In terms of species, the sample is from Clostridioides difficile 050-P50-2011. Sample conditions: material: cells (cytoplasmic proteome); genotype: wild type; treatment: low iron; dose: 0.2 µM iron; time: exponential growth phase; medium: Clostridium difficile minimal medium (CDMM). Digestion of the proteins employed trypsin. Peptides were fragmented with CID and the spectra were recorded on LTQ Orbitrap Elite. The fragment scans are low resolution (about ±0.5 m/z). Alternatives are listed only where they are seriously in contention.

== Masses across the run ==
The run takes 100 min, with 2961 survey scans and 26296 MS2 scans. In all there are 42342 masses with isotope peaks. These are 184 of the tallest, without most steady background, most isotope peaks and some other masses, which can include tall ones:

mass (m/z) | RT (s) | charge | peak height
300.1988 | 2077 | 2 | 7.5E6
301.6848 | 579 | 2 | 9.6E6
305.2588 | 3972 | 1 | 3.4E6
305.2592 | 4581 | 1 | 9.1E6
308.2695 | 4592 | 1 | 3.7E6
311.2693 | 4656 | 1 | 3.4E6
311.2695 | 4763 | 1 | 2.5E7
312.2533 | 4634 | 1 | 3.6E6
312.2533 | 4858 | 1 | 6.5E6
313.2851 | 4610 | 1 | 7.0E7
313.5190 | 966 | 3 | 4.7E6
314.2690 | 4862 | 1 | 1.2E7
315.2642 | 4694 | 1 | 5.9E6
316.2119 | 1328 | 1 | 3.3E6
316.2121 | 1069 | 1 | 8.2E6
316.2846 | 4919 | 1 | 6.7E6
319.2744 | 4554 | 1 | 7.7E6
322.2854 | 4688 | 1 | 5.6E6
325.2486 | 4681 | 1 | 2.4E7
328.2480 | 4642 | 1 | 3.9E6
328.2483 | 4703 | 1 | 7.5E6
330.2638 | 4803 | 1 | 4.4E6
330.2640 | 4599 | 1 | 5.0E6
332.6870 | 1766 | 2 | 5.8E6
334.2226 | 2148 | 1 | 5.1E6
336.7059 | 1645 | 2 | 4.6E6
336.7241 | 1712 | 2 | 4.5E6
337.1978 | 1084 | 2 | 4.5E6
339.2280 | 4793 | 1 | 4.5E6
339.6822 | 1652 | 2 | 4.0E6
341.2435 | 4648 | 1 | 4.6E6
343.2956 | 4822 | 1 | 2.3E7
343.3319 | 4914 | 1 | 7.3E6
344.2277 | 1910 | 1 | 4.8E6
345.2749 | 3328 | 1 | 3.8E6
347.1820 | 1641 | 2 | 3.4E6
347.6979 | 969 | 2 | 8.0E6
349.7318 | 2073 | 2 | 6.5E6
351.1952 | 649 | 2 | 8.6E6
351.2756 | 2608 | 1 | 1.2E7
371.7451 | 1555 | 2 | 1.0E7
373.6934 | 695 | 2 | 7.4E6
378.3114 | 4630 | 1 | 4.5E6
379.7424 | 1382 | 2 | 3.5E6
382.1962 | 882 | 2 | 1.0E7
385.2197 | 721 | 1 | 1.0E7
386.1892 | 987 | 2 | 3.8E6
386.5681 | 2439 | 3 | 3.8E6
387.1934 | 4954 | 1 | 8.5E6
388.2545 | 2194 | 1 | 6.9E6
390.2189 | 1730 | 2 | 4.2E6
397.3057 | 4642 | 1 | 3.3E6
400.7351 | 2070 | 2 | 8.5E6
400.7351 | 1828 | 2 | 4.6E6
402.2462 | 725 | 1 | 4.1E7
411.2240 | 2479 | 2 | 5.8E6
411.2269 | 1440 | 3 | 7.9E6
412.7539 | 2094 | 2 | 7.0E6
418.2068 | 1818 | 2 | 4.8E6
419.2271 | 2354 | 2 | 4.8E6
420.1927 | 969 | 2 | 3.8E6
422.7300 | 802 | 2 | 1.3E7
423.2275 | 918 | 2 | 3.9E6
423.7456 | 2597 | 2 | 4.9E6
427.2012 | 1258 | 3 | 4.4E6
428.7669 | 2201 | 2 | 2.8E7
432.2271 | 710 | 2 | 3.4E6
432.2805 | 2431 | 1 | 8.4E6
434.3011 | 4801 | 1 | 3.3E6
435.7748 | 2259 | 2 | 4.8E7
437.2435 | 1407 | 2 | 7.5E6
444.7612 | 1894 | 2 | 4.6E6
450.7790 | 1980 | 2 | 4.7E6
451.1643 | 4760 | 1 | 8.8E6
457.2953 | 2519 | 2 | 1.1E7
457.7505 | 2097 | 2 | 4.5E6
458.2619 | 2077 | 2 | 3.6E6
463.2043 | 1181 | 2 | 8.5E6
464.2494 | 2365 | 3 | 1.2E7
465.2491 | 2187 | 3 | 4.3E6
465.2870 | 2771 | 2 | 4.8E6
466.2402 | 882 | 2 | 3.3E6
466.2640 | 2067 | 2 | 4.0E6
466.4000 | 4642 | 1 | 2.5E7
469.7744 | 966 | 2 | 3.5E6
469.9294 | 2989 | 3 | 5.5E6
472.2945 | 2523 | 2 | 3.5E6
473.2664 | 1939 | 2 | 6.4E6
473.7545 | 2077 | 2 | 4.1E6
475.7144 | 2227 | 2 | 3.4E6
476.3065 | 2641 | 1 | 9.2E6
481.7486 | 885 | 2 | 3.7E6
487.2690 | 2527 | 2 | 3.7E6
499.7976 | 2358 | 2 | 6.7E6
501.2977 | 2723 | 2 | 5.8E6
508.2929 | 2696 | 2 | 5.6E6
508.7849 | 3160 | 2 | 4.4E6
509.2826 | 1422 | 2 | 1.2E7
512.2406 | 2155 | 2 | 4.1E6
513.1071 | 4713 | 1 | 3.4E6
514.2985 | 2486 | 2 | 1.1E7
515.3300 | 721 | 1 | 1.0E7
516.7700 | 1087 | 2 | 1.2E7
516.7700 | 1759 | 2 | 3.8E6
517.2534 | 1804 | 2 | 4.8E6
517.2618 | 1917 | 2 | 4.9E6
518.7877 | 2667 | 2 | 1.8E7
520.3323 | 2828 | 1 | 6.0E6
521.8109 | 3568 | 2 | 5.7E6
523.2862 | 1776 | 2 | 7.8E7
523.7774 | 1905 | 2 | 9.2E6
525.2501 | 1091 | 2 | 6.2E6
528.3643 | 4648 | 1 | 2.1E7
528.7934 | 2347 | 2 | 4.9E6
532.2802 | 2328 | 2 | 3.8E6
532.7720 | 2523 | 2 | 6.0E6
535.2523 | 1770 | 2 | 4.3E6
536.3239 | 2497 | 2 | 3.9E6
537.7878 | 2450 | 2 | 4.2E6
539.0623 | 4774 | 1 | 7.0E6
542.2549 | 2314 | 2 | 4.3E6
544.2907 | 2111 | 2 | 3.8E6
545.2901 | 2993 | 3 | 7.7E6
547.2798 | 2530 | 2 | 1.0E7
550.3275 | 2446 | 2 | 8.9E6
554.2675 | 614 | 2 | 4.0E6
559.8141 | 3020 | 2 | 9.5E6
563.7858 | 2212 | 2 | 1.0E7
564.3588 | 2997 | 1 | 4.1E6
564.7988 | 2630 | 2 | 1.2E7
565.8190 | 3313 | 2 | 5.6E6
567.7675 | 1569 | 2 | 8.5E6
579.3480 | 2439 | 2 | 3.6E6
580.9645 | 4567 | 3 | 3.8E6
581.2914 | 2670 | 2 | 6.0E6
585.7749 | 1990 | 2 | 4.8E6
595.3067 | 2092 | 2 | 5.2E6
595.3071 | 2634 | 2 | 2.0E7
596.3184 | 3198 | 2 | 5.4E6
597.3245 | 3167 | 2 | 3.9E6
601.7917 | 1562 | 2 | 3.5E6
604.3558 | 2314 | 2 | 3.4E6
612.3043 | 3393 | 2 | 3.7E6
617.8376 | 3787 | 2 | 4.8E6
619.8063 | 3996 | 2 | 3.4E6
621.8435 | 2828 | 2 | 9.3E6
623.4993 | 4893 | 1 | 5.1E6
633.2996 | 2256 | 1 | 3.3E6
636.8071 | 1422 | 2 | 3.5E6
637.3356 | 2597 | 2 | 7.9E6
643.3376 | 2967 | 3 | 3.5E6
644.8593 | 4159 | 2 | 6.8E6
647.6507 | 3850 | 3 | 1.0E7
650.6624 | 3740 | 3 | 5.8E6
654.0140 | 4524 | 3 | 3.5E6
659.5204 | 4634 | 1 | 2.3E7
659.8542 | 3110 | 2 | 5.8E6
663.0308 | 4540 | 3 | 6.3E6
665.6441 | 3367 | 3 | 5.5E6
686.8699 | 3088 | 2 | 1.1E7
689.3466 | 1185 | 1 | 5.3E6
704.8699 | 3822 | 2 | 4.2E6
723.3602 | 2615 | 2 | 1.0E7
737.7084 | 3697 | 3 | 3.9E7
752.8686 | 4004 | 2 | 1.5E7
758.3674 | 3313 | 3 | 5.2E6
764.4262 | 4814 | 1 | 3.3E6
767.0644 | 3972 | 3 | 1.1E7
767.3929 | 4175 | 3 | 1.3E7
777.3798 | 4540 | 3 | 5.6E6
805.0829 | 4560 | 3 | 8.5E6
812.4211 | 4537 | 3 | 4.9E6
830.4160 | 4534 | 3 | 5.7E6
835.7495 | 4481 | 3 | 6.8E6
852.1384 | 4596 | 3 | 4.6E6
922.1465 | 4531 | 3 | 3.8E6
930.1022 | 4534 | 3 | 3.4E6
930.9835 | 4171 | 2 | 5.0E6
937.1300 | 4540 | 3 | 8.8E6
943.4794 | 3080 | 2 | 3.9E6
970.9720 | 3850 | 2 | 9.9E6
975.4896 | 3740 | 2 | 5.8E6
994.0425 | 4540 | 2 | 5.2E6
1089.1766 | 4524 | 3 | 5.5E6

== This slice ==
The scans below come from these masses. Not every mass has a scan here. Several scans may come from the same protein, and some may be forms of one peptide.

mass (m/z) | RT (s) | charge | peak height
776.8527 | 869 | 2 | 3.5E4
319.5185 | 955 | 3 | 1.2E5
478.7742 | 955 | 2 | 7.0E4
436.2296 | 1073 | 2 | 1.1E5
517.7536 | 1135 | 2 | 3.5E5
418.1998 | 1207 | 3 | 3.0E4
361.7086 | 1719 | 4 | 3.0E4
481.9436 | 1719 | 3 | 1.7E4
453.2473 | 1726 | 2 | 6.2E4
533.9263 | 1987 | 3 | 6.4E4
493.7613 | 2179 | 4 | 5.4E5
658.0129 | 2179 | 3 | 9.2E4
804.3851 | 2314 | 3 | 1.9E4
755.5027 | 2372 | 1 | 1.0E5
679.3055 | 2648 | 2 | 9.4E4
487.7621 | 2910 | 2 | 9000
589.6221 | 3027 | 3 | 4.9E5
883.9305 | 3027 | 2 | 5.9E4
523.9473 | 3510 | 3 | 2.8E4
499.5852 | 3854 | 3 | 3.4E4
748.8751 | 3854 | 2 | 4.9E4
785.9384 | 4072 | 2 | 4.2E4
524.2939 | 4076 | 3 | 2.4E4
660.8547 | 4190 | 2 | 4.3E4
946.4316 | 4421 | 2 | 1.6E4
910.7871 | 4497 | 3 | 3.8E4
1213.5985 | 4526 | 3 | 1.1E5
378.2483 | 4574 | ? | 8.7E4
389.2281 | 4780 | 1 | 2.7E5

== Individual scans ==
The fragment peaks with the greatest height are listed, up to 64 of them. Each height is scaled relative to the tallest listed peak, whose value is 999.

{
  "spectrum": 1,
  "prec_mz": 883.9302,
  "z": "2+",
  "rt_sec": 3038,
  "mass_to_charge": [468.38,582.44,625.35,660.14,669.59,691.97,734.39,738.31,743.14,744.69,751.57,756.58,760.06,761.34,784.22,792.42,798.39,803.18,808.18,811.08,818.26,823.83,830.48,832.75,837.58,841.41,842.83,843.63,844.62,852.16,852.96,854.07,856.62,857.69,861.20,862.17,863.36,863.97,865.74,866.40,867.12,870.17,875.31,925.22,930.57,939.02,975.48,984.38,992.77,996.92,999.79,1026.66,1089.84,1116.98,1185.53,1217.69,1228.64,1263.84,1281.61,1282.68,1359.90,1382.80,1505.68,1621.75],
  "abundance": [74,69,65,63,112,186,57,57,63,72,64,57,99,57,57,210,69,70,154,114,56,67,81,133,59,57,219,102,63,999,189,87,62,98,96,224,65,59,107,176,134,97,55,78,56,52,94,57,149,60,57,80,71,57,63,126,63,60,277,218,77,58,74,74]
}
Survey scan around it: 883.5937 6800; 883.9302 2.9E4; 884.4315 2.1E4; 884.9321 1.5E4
Best candidate: ALAETPEEKEFLM[Oxidation]DK (very strong)
Protein: Sodium/glutamate symporter (SAMEA3375112_00015, A0A9X8RFB1)
Fragment annotation:
468.38  b5-18
669.59  y5
691.97  y11^2+
756.58  y12^2+
798.39  y6
811.08  b14^2+
841.41  b8
1217.69  a11
1228.64  b11-17
1281.61  y10
1282.68  y10 M+1
1382.80  y11
1505.68  b13

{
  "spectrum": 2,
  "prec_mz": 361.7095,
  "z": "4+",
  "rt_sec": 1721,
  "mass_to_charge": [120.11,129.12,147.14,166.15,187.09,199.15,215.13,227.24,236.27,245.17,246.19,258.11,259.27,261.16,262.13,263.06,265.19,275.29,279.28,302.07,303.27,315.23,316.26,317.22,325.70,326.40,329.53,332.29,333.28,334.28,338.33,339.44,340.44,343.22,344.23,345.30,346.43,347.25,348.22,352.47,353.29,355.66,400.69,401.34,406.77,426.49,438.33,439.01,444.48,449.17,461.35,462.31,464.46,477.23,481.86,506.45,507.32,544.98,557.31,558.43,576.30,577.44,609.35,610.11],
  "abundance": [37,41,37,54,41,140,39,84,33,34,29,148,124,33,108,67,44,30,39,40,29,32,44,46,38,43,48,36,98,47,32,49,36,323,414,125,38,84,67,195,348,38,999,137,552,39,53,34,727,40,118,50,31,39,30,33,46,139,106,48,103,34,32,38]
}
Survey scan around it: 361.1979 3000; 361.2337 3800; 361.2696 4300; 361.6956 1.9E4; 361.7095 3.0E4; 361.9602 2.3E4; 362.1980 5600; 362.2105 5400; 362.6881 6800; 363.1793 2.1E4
Best candidate: IIESNRVDLEKK (strong)
Protein: DNA alkylation repair enzyme (SAMEA1402366_00129, A0AB74QYB4)
Fragment annotation:
147.14  y1
199.15  a2
227.24  b2
258.11  y2-17
275.29  y2
406.77  b7^2+ or y10^3+
444.48  y7^2+ or y11^3+
544.98  y9^2+
557.31  b5
558.43  b5 M+1
576.30  b10-18^2+

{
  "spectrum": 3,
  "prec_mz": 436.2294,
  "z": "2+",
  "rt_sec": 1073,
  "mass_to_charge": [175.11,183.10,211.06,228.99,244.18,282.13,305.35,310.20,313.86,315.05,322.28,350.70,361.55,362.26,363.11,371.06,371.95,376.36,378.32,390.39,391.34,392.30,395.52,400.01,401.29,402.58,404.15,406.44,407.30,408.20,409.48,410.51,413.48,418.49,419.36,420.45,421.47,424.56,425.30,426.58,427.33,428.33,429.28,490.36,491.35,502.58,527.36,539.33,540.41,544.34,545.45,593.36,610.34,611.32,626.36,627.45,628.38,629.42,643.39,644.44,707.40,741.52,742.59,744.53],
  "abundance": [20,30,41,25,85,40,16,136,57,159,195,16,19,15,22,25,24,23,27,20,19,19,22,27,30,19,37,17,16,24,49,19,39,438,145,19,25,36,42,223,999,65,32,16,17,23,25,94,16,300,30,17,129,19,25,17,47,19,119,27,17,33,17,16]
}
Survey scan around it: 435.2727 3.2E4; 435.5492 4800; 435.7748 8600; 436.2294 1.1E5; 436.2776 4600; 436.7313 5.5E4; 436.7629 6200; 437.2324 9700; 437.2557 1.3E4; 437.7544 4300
Best candidate: EVVDNAPK (very strong)
Protein: Large ribosomal subunit protein bL12 (rplL, Q18CE7)
Fragment annotation:
211.06  b2-18
244.18  y2
310.20  b3-18
315.05  y3
322.28  y6^2+
425.30  b4-18
427.33  parent-18^2+
527.36  y5-17
539.33  b5-18
540.41  b5-18 M+1
544.34  y5
545.45  y5 M+1
610.34  b6-18
626.36  y6-17
628.38  b6
629.42  b6 M+1
643.39  y6
644.44  y6 M+1

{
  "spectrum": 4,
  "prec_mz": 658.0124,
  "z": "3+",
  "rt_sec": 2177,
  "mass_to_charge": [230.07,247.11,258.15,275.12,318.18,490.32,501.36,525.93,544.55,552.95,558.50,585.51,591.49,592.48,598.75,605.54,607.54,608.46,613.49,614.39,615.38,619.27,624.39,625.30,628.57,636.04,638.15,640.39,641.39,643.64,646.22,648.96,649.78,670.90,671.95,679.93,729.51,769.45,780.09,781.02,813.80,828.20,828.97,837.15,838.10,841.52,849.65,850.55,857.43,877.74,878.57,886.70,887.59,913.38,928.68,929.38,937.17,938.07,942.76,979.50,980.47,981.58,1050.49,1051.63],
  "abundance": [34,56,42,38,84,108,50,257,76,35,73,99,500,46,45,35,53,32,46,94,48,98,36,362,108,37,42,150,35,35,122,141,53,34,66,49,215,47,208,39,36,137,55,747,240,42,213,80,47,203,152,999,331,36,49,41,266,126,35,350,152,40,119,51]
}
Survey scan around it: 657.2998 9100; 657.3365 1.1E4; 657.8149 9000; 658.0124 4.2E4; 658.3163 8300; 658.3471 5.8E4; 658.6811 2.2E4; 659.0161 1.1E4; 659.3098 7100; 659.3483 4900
Best candidate: VTVNTDEEKVKDLPEQK (very strong)
Protein: Sodium/glutamate symporter (SAMEA3375112_00015, A0A9X8RFB1)
Fragment annotation:
275.12  y2
501.36  y4
591.49  y15^3+
607.54  y10^2+
614.39  y5
615.38  y5 M+1
625.30  y16^3+
671.95  y11^2+
679.93  b12^2+
729.51  y6 or y12^2+
780.09  y13^2+
837.15  y14^2+
849.65  b15^2+
857.43  y7
886.70  y15^2+
913.38  b16^2+
937.17  y16^2+

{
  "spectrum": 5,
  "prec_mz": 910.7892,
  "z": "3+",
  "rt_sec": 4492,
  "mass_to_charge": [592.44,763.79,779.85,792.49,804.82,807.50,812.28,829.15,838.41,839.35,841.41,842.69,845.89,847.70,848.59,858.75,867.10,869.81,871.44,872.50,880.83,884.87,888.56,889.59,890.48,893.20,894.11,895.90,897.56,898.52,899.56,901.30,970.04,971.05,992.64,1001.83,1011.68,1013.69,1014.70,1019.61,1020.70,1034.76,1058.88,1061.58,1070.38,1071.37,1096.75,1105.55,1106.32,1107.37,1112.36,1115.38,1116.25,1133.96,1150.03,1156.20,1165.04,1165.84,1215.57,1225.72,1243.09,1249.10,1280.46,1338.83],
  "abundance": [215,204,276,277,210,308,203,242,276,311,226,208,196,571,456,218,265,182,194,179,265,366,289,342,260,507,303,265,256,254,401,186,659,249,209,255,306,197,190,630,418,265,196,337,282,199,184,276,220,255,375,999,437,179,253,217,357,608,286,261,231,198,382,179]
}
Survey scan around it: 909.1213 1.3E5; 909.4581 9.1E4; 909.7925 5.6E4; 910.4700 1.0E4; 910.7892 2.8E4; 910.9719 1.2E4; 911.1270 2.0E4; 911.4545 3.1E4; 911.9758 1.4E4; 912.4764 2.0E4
Best candidate: TAETVYQIGDGM[Oxidation]KDSVINSIASSLSK (strong)
Protein: N-acetylmuramoyl-L-alanine amidase,autolysin (lytC_6, A0A069AIN2)
Fragment annotation:
592.44  y6
792.49  y8
884.87  y17^2+
888.56  y9-18 or b8-18
1013.69  b19^2+
1019.61  y10
1020.70  y10 M+1
1070.38  b20^2+
1105.55  b21^2+
1115.38  y21^2+
1165.04  y22^2+
1215.57  y23^2+
1249.10  b24^2+

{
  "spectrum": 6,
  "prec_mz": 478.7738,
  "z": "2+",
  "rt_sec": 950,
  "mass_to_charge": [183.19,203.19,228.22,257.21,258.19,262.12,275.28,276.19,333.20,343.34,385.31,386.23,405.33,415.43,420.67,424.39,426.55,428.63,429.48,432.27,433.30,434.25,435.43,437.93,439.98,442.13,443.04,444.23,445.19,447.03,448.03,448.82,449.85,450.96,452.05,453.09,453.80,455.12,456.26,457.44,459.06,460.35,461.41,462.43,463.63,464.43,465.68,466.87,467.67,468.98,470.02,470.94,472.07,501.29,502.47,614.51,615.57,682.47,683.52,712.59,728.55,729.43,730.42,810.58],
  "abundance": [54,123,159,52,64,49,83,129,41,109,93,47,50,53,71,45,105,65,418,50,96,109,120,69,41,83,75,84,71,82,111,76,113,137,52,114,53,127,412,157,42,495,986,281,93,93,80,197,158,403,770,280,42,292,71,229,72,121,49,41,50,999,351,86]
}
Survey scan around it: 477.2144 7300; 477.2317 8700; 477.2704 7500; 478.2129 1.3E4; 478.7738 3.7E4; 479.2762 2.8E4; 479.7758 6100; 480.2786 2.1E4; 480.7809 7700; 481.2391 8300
Relative to scan 4, the neutral mass is about 1015.48 Da lighter. The peaks in common include that scan's y2, y4 and y5. Moved by the same mass, divided by the ion's charge: that scan's y16^2+ to 429.48 (y7^2+ here).
Best candidate: VKDLPEQK (very strong)
Protein: Sodium/glutamate symporter (SAMEA3375112_00015, A0A9X8RFB1)
Fragment annotation:
228.22  b2
257.21  y2-18
258.19  y2-17
275.28  y2
343.34  b3
429.48  y7^2+
456.26  b4
457.44  b4 M+1
470.02  parent-18^2+
501.29  y4
502.47  y4 M+1
614.51  y5
615.57  y5 M+1
682.47  b6
683.52  b6 M+1
729.43  y6
730.42  y6 M+1
810.58  b7

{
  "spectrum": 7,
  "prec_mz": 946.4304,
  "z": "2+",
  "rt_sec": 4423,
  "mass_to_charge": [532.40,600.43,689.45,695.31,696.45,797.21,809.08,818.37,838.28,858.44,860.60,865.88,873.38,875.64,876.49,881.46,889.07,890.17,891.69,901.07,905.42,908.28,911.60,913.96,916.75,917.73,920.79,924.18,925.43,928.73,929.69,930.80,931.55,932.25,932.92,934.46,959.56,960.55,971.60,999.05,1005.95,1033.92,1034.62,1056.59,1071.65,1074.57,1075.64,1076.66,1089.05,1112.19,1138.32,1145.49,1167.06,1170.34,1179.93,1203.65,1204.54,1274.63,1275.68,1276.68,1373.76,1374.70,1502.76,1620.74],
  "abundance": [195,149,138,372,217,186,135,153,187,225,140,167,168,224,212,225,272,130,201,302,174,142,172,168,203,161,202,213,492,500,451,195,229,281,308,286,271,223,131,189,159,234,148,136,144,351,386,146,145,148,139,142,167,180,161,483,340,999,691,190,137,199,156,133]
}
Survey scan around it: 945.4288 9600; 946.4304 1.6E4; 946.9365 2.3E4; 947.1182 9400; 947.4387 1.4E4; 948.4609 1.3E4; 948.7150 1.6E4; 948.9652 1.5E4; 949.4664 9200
Best candidate: EFLEVAEDTYYEEVR (very strong)
Protein: DNA alkylation repair enzyme (SAMEA1402366_00129, A0AB74QYB4)
Fragment annotation:
532.40  y4
600.43  b5-18
689.45  b6
695.31  y5
696.45  y5 M+1
818.37  b7
858.44  y6
959.56  y7
1034.62  b9
1056.59  y8-18
1074.57  y8
1203.65  y9
1204.54  y9 M+1
1274.63  y10
1275.68  y10 M+1
1373.76  y11
1502.76  y12

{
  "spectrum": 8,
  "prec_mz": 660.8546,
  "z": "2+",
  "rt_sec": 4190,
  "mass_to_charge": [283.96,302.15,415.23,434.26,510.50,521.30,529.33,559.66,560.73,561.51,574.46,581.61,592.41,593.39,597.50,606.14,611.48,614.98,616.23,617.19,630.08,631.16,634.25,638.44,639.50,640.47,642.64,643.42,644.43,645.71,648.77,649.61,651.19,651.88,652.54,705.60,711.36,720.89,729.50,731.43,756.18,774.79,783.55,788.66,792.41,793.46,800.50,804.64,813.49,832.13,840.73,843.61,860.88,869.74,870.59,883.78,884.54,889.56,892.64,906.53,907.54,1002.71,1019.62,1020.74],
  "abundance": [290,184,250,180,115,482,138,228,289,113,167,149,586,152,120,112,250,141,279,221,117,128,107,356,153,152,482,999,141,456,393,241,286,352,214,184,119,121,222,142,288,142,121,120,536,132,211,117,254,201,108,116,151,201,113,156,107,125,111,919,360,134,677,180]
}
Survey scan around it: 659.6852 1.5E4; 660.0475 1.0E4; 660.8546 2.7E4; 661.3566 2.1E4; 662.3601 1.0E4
Compared with scan 5, the neutral mass is about 1409.65 Da lighter. The peaks in common include that scan's y6, y8 and y10. Moved by the same mass, divided by the ion's charge: scan 5's y23^2+ to 510.50 (y10^2+ here).
Best candidate: DSVINSIASSLSK (very strong)
Protein: N-acetylmuramoyl-L-alanine amidase,autolysin (lytC_6, A0A069AIN2)
Fragment annotation:
302.15  b3
415.23  b4
434.26  y4
510.50  y10^2+
521.30  y5
529.33  b5
592.41  y6
593.39  y6 M+1
616.23  b6
651.88  parent-18^2+
711.36  b7-18
729.50  b7
792.41  y8
793.46  y8 M+1
800.50  b8
906.53  y9
907.54  y9 M+1
1019.62  y10
1020.74  y10 M+1

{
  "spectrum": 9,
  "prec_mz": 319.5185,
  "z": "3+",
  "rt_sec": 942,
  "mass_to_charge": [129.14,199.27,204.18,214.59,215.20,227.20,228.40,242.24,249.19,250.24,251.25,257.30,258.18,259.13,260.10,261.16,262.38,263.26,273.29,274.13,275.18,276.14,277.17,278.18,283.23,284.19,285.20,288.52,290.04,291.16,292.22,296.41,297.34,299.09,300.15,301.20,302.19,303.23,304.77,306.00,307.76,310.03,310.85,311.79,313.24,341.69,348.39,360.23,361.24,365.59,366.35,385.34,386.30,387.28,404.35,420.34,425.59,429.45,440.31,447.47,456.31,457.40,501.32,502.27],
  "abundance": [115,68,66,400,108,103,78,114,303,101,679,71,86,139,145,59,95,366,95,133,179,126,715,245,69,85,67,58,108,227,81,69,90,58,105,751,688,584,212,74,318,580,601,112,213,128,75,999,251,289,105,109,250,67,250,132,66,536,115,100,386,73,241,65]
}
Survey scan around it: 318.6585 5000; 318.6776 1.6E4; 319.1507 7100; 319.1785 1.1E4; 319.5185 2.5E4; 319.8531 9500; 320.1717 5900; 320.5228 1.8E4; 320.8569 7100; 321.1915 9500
The same neutral mass as scan 6, in a different charge state and at about the same time. Recurring here: scan 6's b4, y2, y4 and y7^2+.
Best candidate: VKDLPEQK (very strong)
Protein: Sodium/glutamate symporter (SAMEA3375112_00015, A0A9X8RFB1)
Fragment annotation:
251.25  y4^2+
275.18  y2
277.17  b5^2+
307.76  y5^2+
341.69  b6^2+
404.35  y3
429.45  y7^2+
456.31  b4
457.40  b4 M+1
501.32  y4
502.27  y4 M+1

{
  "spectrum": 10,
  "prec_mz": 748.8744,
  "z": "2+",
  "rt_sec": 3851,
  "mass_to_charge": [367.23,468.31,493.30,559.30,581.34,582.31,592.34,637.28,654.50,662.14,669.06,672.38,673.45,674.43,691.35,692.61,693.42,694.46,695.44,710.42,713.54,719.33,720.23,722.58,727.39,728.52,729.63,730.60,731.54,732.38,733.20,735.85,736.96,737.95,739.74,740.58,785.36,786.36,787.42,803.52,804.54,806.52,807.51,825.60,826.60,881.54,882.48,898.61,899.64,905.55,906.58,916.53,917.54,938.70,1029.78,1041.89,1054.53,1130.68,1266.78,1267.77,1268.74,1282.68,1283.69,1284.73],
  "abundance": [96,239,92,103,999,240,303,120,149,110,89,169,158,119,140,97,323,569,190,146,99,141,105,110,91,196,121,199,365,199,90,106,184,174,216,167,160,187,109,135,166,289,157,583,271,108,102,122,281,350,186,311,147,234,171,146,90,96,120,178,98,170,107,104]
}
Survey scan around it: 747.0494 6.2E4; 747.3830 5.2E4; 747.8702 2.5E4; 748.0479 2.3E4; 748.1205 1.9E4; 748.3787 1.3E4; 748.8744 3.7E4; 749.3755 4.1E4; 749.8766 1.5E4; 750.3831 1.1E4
Best candidate: TEFDVVLTDVGSSK (strong)
Protein: Large ribosomal subunit protein bL12 (rplL, Q18CE7)
Fragment annotation:
493.30  b4
592.34  y6 or b5
691.35  b6
693.42  y7
804.54  b7
806.52  y8
807.51  y8 M+1
905.55  y9
906.58  y9 M+1
1266.78  y12

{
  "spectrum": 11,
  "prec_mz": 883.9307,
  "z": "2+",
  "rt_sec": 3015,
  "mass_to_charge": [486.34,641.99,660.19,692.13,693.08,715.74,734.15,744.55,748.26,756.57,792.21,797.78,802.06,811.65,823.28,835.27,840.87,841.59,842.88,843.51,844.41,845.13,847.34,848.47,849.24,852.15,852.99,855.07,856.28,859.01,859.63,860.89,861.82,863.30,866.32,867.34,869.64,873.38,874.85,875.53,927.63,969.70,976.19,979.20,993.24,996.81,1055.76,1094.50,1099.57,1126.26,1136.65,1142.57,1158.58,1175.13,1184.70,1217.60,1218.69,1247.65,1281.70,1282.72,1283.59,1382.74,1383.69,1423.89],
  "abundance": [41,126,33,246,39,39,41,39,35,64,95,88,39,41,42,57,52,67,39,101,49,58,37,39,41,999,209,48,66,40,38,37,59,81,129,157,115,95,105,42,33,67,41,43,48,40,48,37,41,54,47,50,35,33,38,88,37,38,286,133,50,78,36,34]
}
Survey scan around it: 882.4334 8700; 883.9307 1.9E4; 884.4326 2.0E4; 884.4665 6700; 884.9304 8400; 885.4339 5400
The same precursor as scan 1 and at about the same time. Shared peaks include scan 1's b8, y10, y11 and y11^2+.
Best candidate: ALAETPEEKEFLM[Oxidation]DK (very strong)
Protein: Sodium/glutamate symporter (SAMEA3375112_00015, A0A9X8RFB1)
Fragment annotation:
486.34  b5
692.13  y11^2+
792.21  y13^2+
841.59  b8
874.85  parent-18^2+
969.70  b9
1055.76  y8
1184.70  y9
1281.70  y10
1282.72  y10 M+1
1382.74  y11
1383.69  y11 M+1

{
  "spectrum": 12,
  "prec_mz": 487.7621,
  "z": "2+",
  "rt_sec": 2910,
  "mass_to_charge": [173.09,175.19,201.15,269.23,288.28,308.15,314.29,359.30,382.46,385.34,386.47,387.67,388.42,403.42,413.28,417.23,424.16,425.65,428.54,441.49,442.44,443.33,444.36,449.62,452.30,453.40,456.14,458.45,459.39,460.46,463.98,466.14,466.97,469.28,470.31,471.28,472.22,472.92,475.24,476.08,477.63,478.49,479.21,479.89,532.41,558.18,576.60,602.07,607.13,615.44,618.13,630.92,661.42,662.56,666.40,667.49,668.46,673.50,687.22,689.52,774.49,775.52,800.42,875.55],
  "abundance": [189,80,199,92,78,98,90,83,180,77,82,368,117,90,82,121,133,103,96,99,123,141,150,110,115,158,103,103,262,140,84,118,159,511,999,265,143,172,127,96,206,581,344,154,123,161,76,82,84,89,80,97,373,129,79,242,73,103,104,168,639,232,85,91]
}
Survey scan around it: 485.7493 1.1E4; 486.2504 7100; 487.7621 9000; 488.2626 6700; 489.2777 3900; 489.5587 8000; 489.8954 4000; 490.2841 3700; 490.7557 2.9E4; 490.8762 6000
Best candidate: SLLEDEIR (very strong)
Protein: Cell-division initiation protein DivIVA (divIVA, A0AAX3GYV7)
Fragment annotation:
175.19  y1
201.15  b2
288.28  y2
314.29  b3
387.67  y6^2+
417.23  y3
443.33  b4
444.36  y7^2+
478.49  parent-18^2+
532.41  y4
661.42  y5
662.56  y5 M+1
774.49  y6
775.52  y6 M+1
800.42  b7

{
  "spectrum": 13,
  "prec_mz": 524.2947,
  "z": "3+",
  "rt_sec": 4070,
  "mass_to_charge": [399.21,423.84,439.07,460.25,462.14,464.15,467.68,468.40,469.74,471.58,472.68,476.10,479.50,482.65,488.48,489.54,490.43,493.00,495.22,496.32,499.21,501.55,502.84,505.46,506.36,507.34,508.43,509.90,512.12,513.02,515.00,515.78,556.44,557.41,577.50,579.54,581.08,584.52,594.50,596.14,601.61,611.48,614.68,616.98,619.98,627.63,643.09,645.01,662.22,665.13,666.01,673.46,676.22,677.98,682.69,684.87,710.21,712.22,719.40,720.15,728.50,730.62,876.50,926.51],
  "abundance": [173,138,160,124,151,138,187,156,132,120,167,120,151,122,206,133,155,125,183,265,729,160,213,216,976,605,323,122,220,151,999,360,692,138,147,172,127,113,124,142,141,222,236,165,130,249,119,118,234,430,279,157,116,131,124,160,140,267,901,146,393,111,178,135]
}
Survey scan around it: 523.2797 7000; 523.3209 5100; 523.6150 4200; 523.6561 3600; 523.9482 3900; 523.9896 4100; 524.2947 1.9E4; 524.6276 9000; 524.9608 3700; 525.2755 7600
Best candidate: SDIIVDSITAGPLAAK (strong)
Protein: N-acetylmuramoyl-L-alanine amidase,autolysin (lytC_6, A0A069AIN2)
Fragment annotation:
499.21  y5
556.44  y6
557.41  y6 M+1
627.63  y7
728.50  y8

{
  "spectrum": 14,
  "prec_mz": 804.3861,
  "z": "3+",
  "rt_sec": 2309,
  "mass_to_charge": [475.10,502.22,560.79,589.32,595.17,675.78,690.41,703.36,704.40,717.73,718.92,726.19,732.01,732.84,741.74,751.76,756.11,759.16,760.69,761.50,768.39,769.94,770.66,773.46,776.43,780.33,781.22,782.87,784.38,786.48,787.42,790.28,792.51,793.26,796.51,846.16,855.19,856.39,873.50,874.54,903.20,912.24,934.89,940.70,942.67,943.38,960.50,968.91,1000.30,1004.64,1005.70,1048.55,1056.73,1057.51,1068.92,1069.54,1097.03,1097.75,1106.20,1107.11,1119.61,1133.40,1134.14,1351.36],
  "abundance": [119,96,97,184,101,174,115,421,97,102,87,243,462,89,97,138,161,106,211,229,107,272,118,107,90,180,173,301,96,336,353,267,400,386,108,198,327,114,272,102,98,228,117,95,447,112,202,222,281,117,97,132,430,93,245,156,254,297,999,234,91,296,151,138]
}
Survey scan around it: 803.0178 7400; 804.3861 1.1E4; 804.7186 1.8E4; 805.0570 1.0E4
Best candidate: TVVIDPGHGGSDSGATSGLNGGAQEK (very strong)
Protein: N-acetylmuramoyl-L-alanine amidase,autolysin (lytC_6, A0A069AIN2)
Fragment annotation:
475.10  y4
589.32  y6
595.17  y13^2+
675.78  b15^2+
703.36  y7
704.40  y7 M+1
768.39  y17^2+
769.94  b17^2+
855.19  b19^2+
873.50  y9
874.54  y9 M+1
912.24  b20^2+
940.70  b21^2+
942.67  y21^2+
960.50  y10
968.91  b22^2+
1000.30  y22^2+
1004.64  b23^2+
1056.73  y23^2+
1106.20  y24^2+
1133.40  b25^2+

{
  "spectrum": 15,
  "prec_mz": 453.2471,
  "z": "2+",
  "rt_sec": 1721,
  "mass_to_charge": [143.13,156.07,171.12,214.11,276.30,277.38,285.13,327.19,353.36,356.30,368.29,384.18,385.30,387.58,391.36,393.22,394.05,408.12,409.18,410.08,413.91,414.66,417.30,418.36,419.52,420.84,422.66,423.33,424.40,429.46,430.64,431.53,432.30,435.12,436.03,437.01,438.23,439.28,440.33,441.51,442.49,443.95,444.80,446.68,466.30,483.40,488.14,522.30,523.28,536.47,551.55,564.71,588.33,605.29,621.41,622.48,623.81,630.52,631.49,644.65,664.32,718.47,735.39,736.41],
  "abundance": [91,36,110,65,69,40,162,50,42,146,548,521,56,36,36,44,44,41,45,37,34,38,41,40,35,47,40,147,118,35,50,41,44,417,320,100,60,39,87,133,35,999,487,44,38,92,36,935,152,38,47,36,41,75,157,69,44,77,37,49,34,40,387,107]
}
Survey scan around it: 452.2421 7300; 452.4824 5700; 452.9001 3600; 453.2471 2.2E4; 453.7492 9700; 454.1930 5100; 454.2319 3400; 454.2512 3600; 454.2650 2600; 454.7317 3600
Best candidate: GINVVM[Oxidation]TR (very strong)
Protein: N-acetylmuramoyl-L-alanine amidase,autolysin (lytC_6, A0A069AIN2)
Fragment annotation:
143.13  a2
171.12  b2
276.30  y2
285.13  b3
356.30  a4
368.29  y6^2+
384.18  b4
385.30  b4 M+1
423.33  y3
443.95  parent-18^2+
466.30  b5-17
483.40  b5
522.30  y4
523.28  y4 M+1
621.41  y5
622.48  y5 M+1
630.52  b6
631.49  b6 M+1
735.39  y6
736.41  y6 M+1

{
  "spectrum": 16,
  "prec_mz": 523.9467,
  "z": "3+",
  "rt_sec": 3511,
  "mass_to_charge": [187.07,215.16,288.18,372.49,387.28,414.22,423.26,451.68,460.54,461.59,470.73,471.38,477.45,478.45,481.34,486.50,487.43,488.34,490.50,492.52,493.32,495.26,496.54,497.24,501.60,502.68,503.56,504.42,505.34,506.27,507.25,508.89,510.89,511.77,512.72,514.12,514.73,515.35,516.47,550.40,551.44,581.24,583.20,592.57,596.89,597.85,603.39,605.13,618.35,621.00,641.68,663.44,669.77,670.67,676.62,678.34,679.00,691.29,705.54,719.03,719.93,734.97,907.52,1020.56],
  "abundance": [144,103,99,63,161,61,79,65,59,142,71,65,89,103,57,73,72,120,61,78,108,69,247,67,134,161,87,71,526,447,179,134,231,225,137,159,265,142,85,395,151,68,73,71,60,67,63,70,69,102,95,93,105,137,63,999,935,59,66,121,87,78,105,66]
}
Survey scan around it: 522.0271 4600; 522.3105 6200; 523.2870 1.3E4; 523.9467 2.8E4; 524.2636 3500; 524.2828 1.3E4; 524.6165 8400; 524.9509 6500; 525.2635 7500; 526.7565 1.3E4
Best candidate: TLDNGKDYLYVLR (very strong)
Protein: N-acetylmuramoyl-L-alanine amidase,autolysin (lytC_6, A0A069AIN2)
Fragment annotation:
187.07  a2
215.16  b2
288.18  y2
387.28  y3
471.38  y7^2+
510.89  b9^2+
550.40  y4
551.44  y4 M+1
592.57  b10^2+
621.00  y10^2+
641.68  b11^2+
663.44  y5
678.34  y11^2+
734.97  y12^2+
907.52  b8
1020.56  b9

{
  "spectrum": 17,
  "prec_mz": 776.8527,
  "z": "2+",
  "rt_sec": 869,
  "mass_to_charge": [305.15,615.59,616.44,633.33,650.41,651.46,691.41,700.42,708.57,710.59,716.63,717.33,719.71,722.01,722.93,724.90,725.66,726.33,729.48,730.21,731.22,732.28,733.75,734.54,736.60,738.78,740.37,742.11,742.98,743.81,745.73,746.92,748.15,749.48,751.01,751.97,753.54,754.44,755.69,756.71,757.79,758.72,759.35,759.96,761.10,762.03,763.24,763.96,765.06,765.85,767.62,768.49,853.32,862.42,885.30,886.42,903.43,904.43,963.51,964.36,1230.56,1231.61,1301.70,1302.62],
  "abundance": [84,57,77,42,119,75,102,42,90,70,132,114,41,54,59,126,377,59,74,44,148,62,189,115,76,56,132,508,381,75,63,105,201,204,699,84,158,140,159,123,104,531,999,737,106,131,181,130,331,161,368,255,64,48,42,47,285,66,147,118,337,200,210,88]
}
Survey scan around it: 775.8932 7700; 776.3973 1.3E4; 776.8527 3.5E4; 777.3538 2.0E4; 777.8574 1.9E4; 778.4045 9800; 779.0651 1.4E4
Best candidate: HNAPTEPDNSGSAAGK (strong)
Protein: N-acetylmuramoyl-L-alanine amidase,autolysin (lytC_6, A0A069AIN2)
Fragment annotation:
305.15  b3-18
633.33  b6-17
650.41  b6
691.41  y8
708.57  y15^2+
729.48  b7-18
730.21  b7-17
767.62  parent-18^2+
862.42  b8
885.30  y10-18
886.42  y10-17
903.43  y10
904.43  y10 M+1
1230.56  y13
1231.61  y13 M+1
1301.70  y14
1302.62  y14 M+1

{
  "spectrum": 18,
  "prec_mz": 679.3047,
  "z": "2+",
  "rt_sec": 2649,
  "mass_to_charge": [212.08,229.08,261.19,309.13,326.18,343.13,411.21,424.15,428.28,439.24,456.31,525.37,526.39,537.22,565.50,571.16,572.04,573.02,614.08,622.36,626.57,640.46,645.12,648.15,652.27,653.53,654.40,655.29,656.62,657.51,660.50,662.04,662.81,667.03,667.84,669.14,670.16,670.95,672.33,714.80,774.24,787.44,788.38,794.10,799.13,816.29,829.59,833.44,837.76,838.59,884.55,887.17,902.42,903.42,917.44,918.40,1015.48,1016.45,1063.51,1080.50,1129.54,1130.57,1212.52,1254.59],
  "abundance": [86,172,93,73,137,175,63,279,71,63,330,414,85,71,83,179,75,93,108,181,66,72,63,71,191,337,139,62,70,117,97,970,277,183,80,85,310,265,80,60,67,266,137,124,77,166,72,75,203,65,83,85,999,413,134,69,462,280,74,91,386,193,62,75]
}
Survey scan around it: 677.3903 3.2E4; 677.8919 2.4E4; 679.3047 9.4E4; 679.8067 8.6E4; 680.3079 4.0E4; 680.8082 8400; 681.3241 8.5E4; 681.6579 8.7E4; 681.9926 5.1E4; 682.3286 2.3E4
Best candidate: NNNLDDFTYNK (very strong)
Protein: DNA alkylation repair enzyme (SAMEA1402366_00129, A0AB74QYB4)
Fragment annotation:
212.08  b2-17
229.08  b2
261.19  y2
326.18  b3-17
343.13  b3
424.15  y3
428.28  a4
439.24  b4-17
456.31  b4
525.37  y4
526.39  y4 M+1
565.50  y9^2+
571.16  b5
572.04  b5 M+1
622.36  y10^2+
670.16  parent-18^2+
672.33  y5
787.44  y6
788.38  y6 M+1
816.29  b7-17
833.44  b7
902.42  y7
903.42  y7 M+1
917.44  b8-17
918.40  b8-17 M+1
1015.48  y8
1016.45  y8 M+1
1080.50  b9-17
1129.54  y9
1130.57  y9 M+1

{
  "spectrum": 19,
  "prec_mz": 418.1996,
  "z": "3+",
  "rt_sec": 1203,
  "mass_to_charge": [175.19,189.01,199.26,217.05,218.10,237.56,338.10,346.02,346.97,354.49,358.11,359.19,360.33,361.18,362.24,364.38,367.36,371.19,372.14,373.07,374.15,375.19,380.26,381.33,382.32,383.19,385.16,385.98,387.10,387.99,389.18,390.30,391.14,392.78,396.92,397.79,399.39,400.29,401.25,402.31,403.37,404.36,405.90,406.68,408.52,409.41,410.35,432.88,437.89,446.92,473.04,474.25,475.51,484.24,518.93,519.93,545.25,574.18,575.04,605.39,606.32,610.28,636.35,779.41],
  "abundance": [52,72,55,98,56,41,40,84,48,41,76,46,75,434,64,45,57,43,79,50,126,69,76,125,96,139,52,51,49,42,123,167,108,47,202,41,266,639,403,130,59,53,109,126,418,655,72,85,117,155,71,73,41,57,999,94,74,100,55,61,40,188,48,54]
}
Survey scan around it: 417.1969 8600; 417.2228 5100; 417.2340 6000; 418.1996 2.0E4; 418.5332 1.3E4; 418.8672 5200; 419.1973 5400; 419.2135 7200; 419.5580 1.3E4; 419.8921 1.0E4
Best candidate: DTDKTM[Oxidation]ALGER (very strong)
Protein: N-acetylmuramoyl-L-alanine amidase,autolysin (lytC_6, A0A069AIN2)
Fragment annotation:
175.19  y1
217.05  b2
361.18  y3
362.24  y3 M+1
381.33  b7-18^2+
390.30  b7^2+
437.89  b8-18^2+
446.92  b8^2+
474.25  y4
518.93  y9^2+
545.25  y5
779.41  b7

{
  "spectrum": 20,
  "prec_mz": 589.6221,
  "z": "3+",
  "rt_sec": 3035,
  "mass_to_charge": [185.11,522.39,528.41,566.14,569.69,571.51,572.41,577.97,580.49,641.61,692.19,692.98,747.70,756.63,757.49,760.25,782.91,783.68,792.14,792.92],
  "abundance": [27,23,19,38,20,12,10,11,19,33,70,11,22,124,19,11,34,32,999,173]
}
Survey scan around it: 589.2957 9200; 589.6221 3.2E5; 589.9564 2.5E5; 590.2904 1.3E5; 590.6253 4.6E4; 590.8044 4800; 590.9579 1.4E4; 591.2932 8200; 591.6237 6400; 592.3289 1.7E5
Best candidate: ALAETPEEKEFLM[Oxidation]DK (strong)
Protein: Sodium/glutamate symporter (SAMEA3375112_00015, A0A9X8RFB1)
Fragment annotation:
185.11  b2
522.39  y4
641.61  y10^2+
692.19  y11^2+
756.63  y12^2+
782.91  y13-18^2+
792.14  y13^2+

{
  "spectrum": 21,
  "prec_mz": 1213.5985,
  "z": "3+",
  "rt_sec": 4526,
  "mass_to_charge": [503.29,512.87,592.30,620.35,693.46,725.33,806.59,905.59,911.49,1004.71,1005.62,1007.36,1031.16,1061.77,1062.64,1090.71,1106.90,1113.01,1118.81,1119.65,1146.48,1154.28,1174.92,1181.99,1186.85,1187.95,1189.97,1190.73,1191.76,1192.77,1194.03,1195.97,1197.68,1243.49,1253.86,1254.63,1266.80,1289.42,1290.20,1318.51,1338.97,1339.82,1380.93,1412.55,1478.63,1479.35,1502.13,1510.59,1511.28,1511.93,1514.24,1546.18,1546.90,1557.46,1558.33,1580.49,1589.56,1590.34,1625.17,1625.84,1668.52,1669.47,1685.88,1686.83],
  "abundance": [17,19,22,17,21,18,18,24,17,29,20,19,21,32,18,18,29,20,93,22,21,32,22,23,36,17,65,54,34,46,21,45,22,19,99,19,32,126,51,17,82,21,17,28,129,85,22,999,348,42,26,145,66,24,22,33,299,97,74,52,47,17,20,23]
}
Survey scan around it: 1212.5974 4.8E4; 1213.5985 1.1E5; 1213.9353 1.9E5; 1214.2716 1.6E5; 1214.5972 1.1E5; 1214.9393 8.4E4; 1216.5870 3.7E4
Relative to scan 10, this peptide measures about 2142.04 Da heavier. The peaks in common include that scan's y7, y9 and y12.
Best candidate: FGVSASAPVM[Oxidation]VAGAAAGGPAAEEKTEFDVVLTDVGSSK (very strong)
Protein: Large ribosomal subunit protein bL12 (rplL, Q18CE7)
Fragment annotation:
592.30  y6
620.35  b7
693.46  y7
905.59  y9
1061.77  y20^2+
1118.81  y22^2+
1154.28  y23^2+
1253.86  y26^2+
1266.80  y12
1289.42  y27^2+
1338.97  y28^2+
1478.63  y14-18
1510.59  y31^2+
1546.18  y32^2+
1589.56  y33^2+
1668.52  y35^2+
1685.88  b20
1686.83  b20 M+1

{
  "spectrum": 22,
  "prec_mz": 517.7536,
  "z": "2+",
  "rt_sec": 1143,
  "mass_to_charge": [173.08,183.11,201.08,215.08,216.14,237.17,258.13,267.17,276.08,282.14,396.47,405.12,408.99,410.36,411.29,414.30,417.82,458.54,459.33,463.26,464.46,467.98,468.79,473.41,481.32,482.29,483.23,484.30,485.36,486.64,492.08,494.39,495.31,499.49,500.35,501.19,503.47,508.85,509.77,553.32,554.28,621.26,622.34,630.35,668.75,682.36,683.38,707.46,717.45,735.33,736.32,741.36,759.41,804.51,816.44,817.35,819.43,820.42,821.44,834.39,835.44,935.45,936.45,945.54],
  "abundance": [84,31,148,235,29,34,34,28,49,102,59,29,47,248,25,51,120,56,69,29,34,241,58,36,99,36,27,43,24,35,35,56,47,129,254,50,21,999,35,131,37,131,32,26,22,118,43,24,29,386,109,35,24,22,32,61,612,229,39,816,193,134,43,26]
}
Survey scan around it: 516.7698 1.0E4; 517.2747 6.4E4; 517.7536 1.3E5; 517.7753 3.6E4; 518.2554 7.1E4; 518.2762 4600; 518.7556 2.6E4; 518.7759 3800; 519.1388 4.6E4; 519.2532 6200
Best candidate: VTVNTDEEK (very strong)
Protein: Sodium/glutamate symporter (SAMEA3375112_00015, A0A9X8RFB1)
Fragment annotation:
173.08  a2
183.11  b2-18
201.08  b2
258.13  y2-18
276.08  y2
282.14  b3-18
405.12  y3
414.30  b4
417.82  y7^2+
508.85  parent-18^2+
621.26  y5
622.34  y5 M+1
630.35  b6
735.33  y6
736.32  y6 M+1
741.36  b7-18
759.41  b7
816.44  y7-18
817.35  y7-17
834.39  y7
835.44  y7 M+1
935.45  y8
936.45  y8 M+1

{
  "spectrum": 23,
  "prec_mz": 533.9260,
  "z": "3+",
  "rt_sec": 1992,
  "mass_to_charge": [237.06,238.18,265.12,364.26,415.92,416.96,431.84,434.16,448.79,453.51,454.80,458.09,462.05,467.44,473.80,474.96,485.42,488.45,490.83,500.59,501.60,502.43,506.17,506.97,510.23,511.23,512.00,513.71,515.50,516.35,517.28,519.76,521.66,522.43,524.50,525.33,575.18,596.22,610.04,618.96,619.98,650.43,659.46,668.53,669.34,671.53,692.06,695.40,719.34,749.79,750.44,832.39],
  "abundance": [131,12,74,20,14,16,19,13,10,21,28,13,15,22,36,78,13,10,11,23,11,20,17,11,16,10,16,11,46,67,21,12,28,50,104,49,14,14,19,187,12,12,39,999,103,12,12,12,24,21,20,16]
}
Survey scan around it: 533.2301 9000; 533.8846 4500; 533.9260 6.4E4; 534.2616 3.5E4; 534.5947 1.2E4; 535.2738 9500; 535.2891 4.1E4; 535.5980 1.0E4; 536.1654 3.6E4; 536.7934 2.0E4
Best candidate: TYVSAYHSTNLSEK (very strong)
Protein: N-acetylmuramoyl-L-alanine amidase,autolysin (lytC_6, A0A069AIN2)
Fragment annotation:
237.06  a2
265.12  b2
500.59  y13^3+
522.43  b5
618.96  y11^2+
659.46  y12-18^2+
668.53  y12^2+
749.79  y13^2+

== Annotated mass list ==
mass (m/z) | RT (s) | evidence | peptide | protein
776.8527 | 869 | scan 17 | HNAPTEPDNSGSAAGK | N-acetylmuramoyl-L-alanine amidase,autolysin (A0A069AIN2)
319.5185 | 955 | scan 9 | VKDLPEQK | Sodium/glutamate symporter (A0A9X8RFB1)
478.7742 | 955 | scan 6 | VKDLPEQK | Sodium/glutamate symporter (A0A9X8RFB1)
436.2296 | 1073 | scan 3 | EVVDNAPK | rplL
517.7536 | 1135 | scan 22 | VTVNTDEEK | Sodium/glutamate symporter (A0A9X8RFB1)
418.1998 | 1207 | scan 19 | DTDKTM[Oxidation]ALGER | N-acetylmuramoyl-L-alanine amidase,autolysin (A0A069AIN2)
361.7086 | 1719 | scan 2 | IIESNRVDLEKK | DNA alkylation repair enzyme (A0AB74QYB4)
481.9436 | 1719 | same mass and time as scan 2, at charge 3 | IIESNRVDLEKK | DNA alkylation repair enzyme (A0AB74QYB4)
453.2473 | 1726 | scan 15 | GINVVM[Oxidation]TR | N-acetylmuramoyl-L-alanine amidase,autolysin (A0A069AIN2)
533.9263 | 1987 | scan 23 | TYVSAYHSTNLSEK | N-acetylmuramoyl-L-alanine amidase,autolysin (A0A069AIN2)
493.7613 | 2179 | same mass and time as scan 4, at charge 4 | VTVNTDEEKVKDLPEQK | Sodium/glutamate symporter (A0A9X8RFB1)
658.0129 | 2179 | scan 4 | VTVNTDEEKVKDLPEQK | Sodium/glutamate symporter (A0A9X8RFB1)
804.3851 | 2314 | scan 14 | TVVIDPGHGGSDSGATSGLNGGAQEK | N-acetylmuramoyl-L-alanine amidase,autolysin (A0A069AIN2)
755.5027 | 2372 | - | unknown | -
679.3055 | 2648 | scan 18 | NNNLDDFTYNK | DNA alkylation repair enzyme (A0AB74QYB4)
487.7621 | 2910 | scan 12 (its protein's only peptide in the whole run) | SLLEDEIR | divIVA (rests on one peptide)
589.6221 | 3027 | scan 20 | ALAETPEEKEFLM[Oxidation]DK | Sodium/glutamate symporter (A0A9X8RFB1)
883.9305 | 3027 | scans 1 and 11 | ALAETPEEKEFLM[Oxidation]DK | Sodium/glutamate symporter (A0A9X8RFB1)
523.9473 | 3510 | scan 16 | TLDNGKDYLYVLR | N-acetylmuramoyl-L-alanine amidase,autolysin (A0A069AIN2)
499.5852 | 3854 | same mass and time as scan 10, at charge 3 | TEFDVVLTDVGSSK | rplL
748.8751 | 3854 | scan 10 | TEFDVVLTDVGSSK | rplL
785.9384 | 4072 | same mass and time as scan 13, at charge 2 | SDIIVDSITAGPLAAK | N-acetylmuramoyl-L-alanine amidase,autolysin (A0A069AIN2)
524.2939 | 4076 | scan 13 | SDIIVDSITAGPLAAK | N-acetylmuramoyl-L-alanine amidase,autolysin (A0A069AIN2)
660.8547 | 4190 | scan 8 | DSVINSIASSLSK | N-acetylmuramoyl-L-alanine amidase,autolysin (A0A069AIN2)
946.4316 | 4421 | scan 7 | EFLEVAEDTYYEEVR | DNA alkylation repair enzyme (A0AB74QYB4)
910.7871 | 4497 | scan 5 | TAETVYQIGDGM[Oxidation]KDSVINSIASSLSK | N-acetylmuramoyl-L-alanine amidase,autolysin (A0A069AIN2)
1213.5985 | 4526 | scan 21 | FGVSASAPVM[Oxidation]VAGAAAGGPAAEEKTEFDVVLTDVGSSK | rplL
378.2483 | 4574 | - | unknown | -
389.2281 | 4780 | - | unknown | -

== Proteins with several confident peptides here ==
- Scans 1, 4, 6, 9, 11, 20 and 22: 4 peptides of Sodium/glutamate symporter (SAMEA3375112_00015, A0A9X8RFB1). These scans cover residues 183-199 and 353-367 of its 395 residues.
- Scans 2, 7 and 18: 3 peptides of DNA alkylation repair enzyme (SAMEA1402366_00129, A0AB74QYB4). These scans cover residues 64-78, 203-213 and 218-229 of its 242 residues.
- Scans 3, 10 and 21: 3 peptides of Large ribosomal subunit protein bL12 (rplL, Q18CE7). These scans cover residues 29-66 and 86-93 of its 121 residues.
- Scans 5, 8, 13, 14, 15, 16, 17, 19 and 23: 9 peptides of N-acetylmuramoyl-L-alanine amidase,autolysin (lytC_6, A0A069AIN2). These scans cover residues 407-422, 433-514, 532-550 and 617-629 of its 674 residues.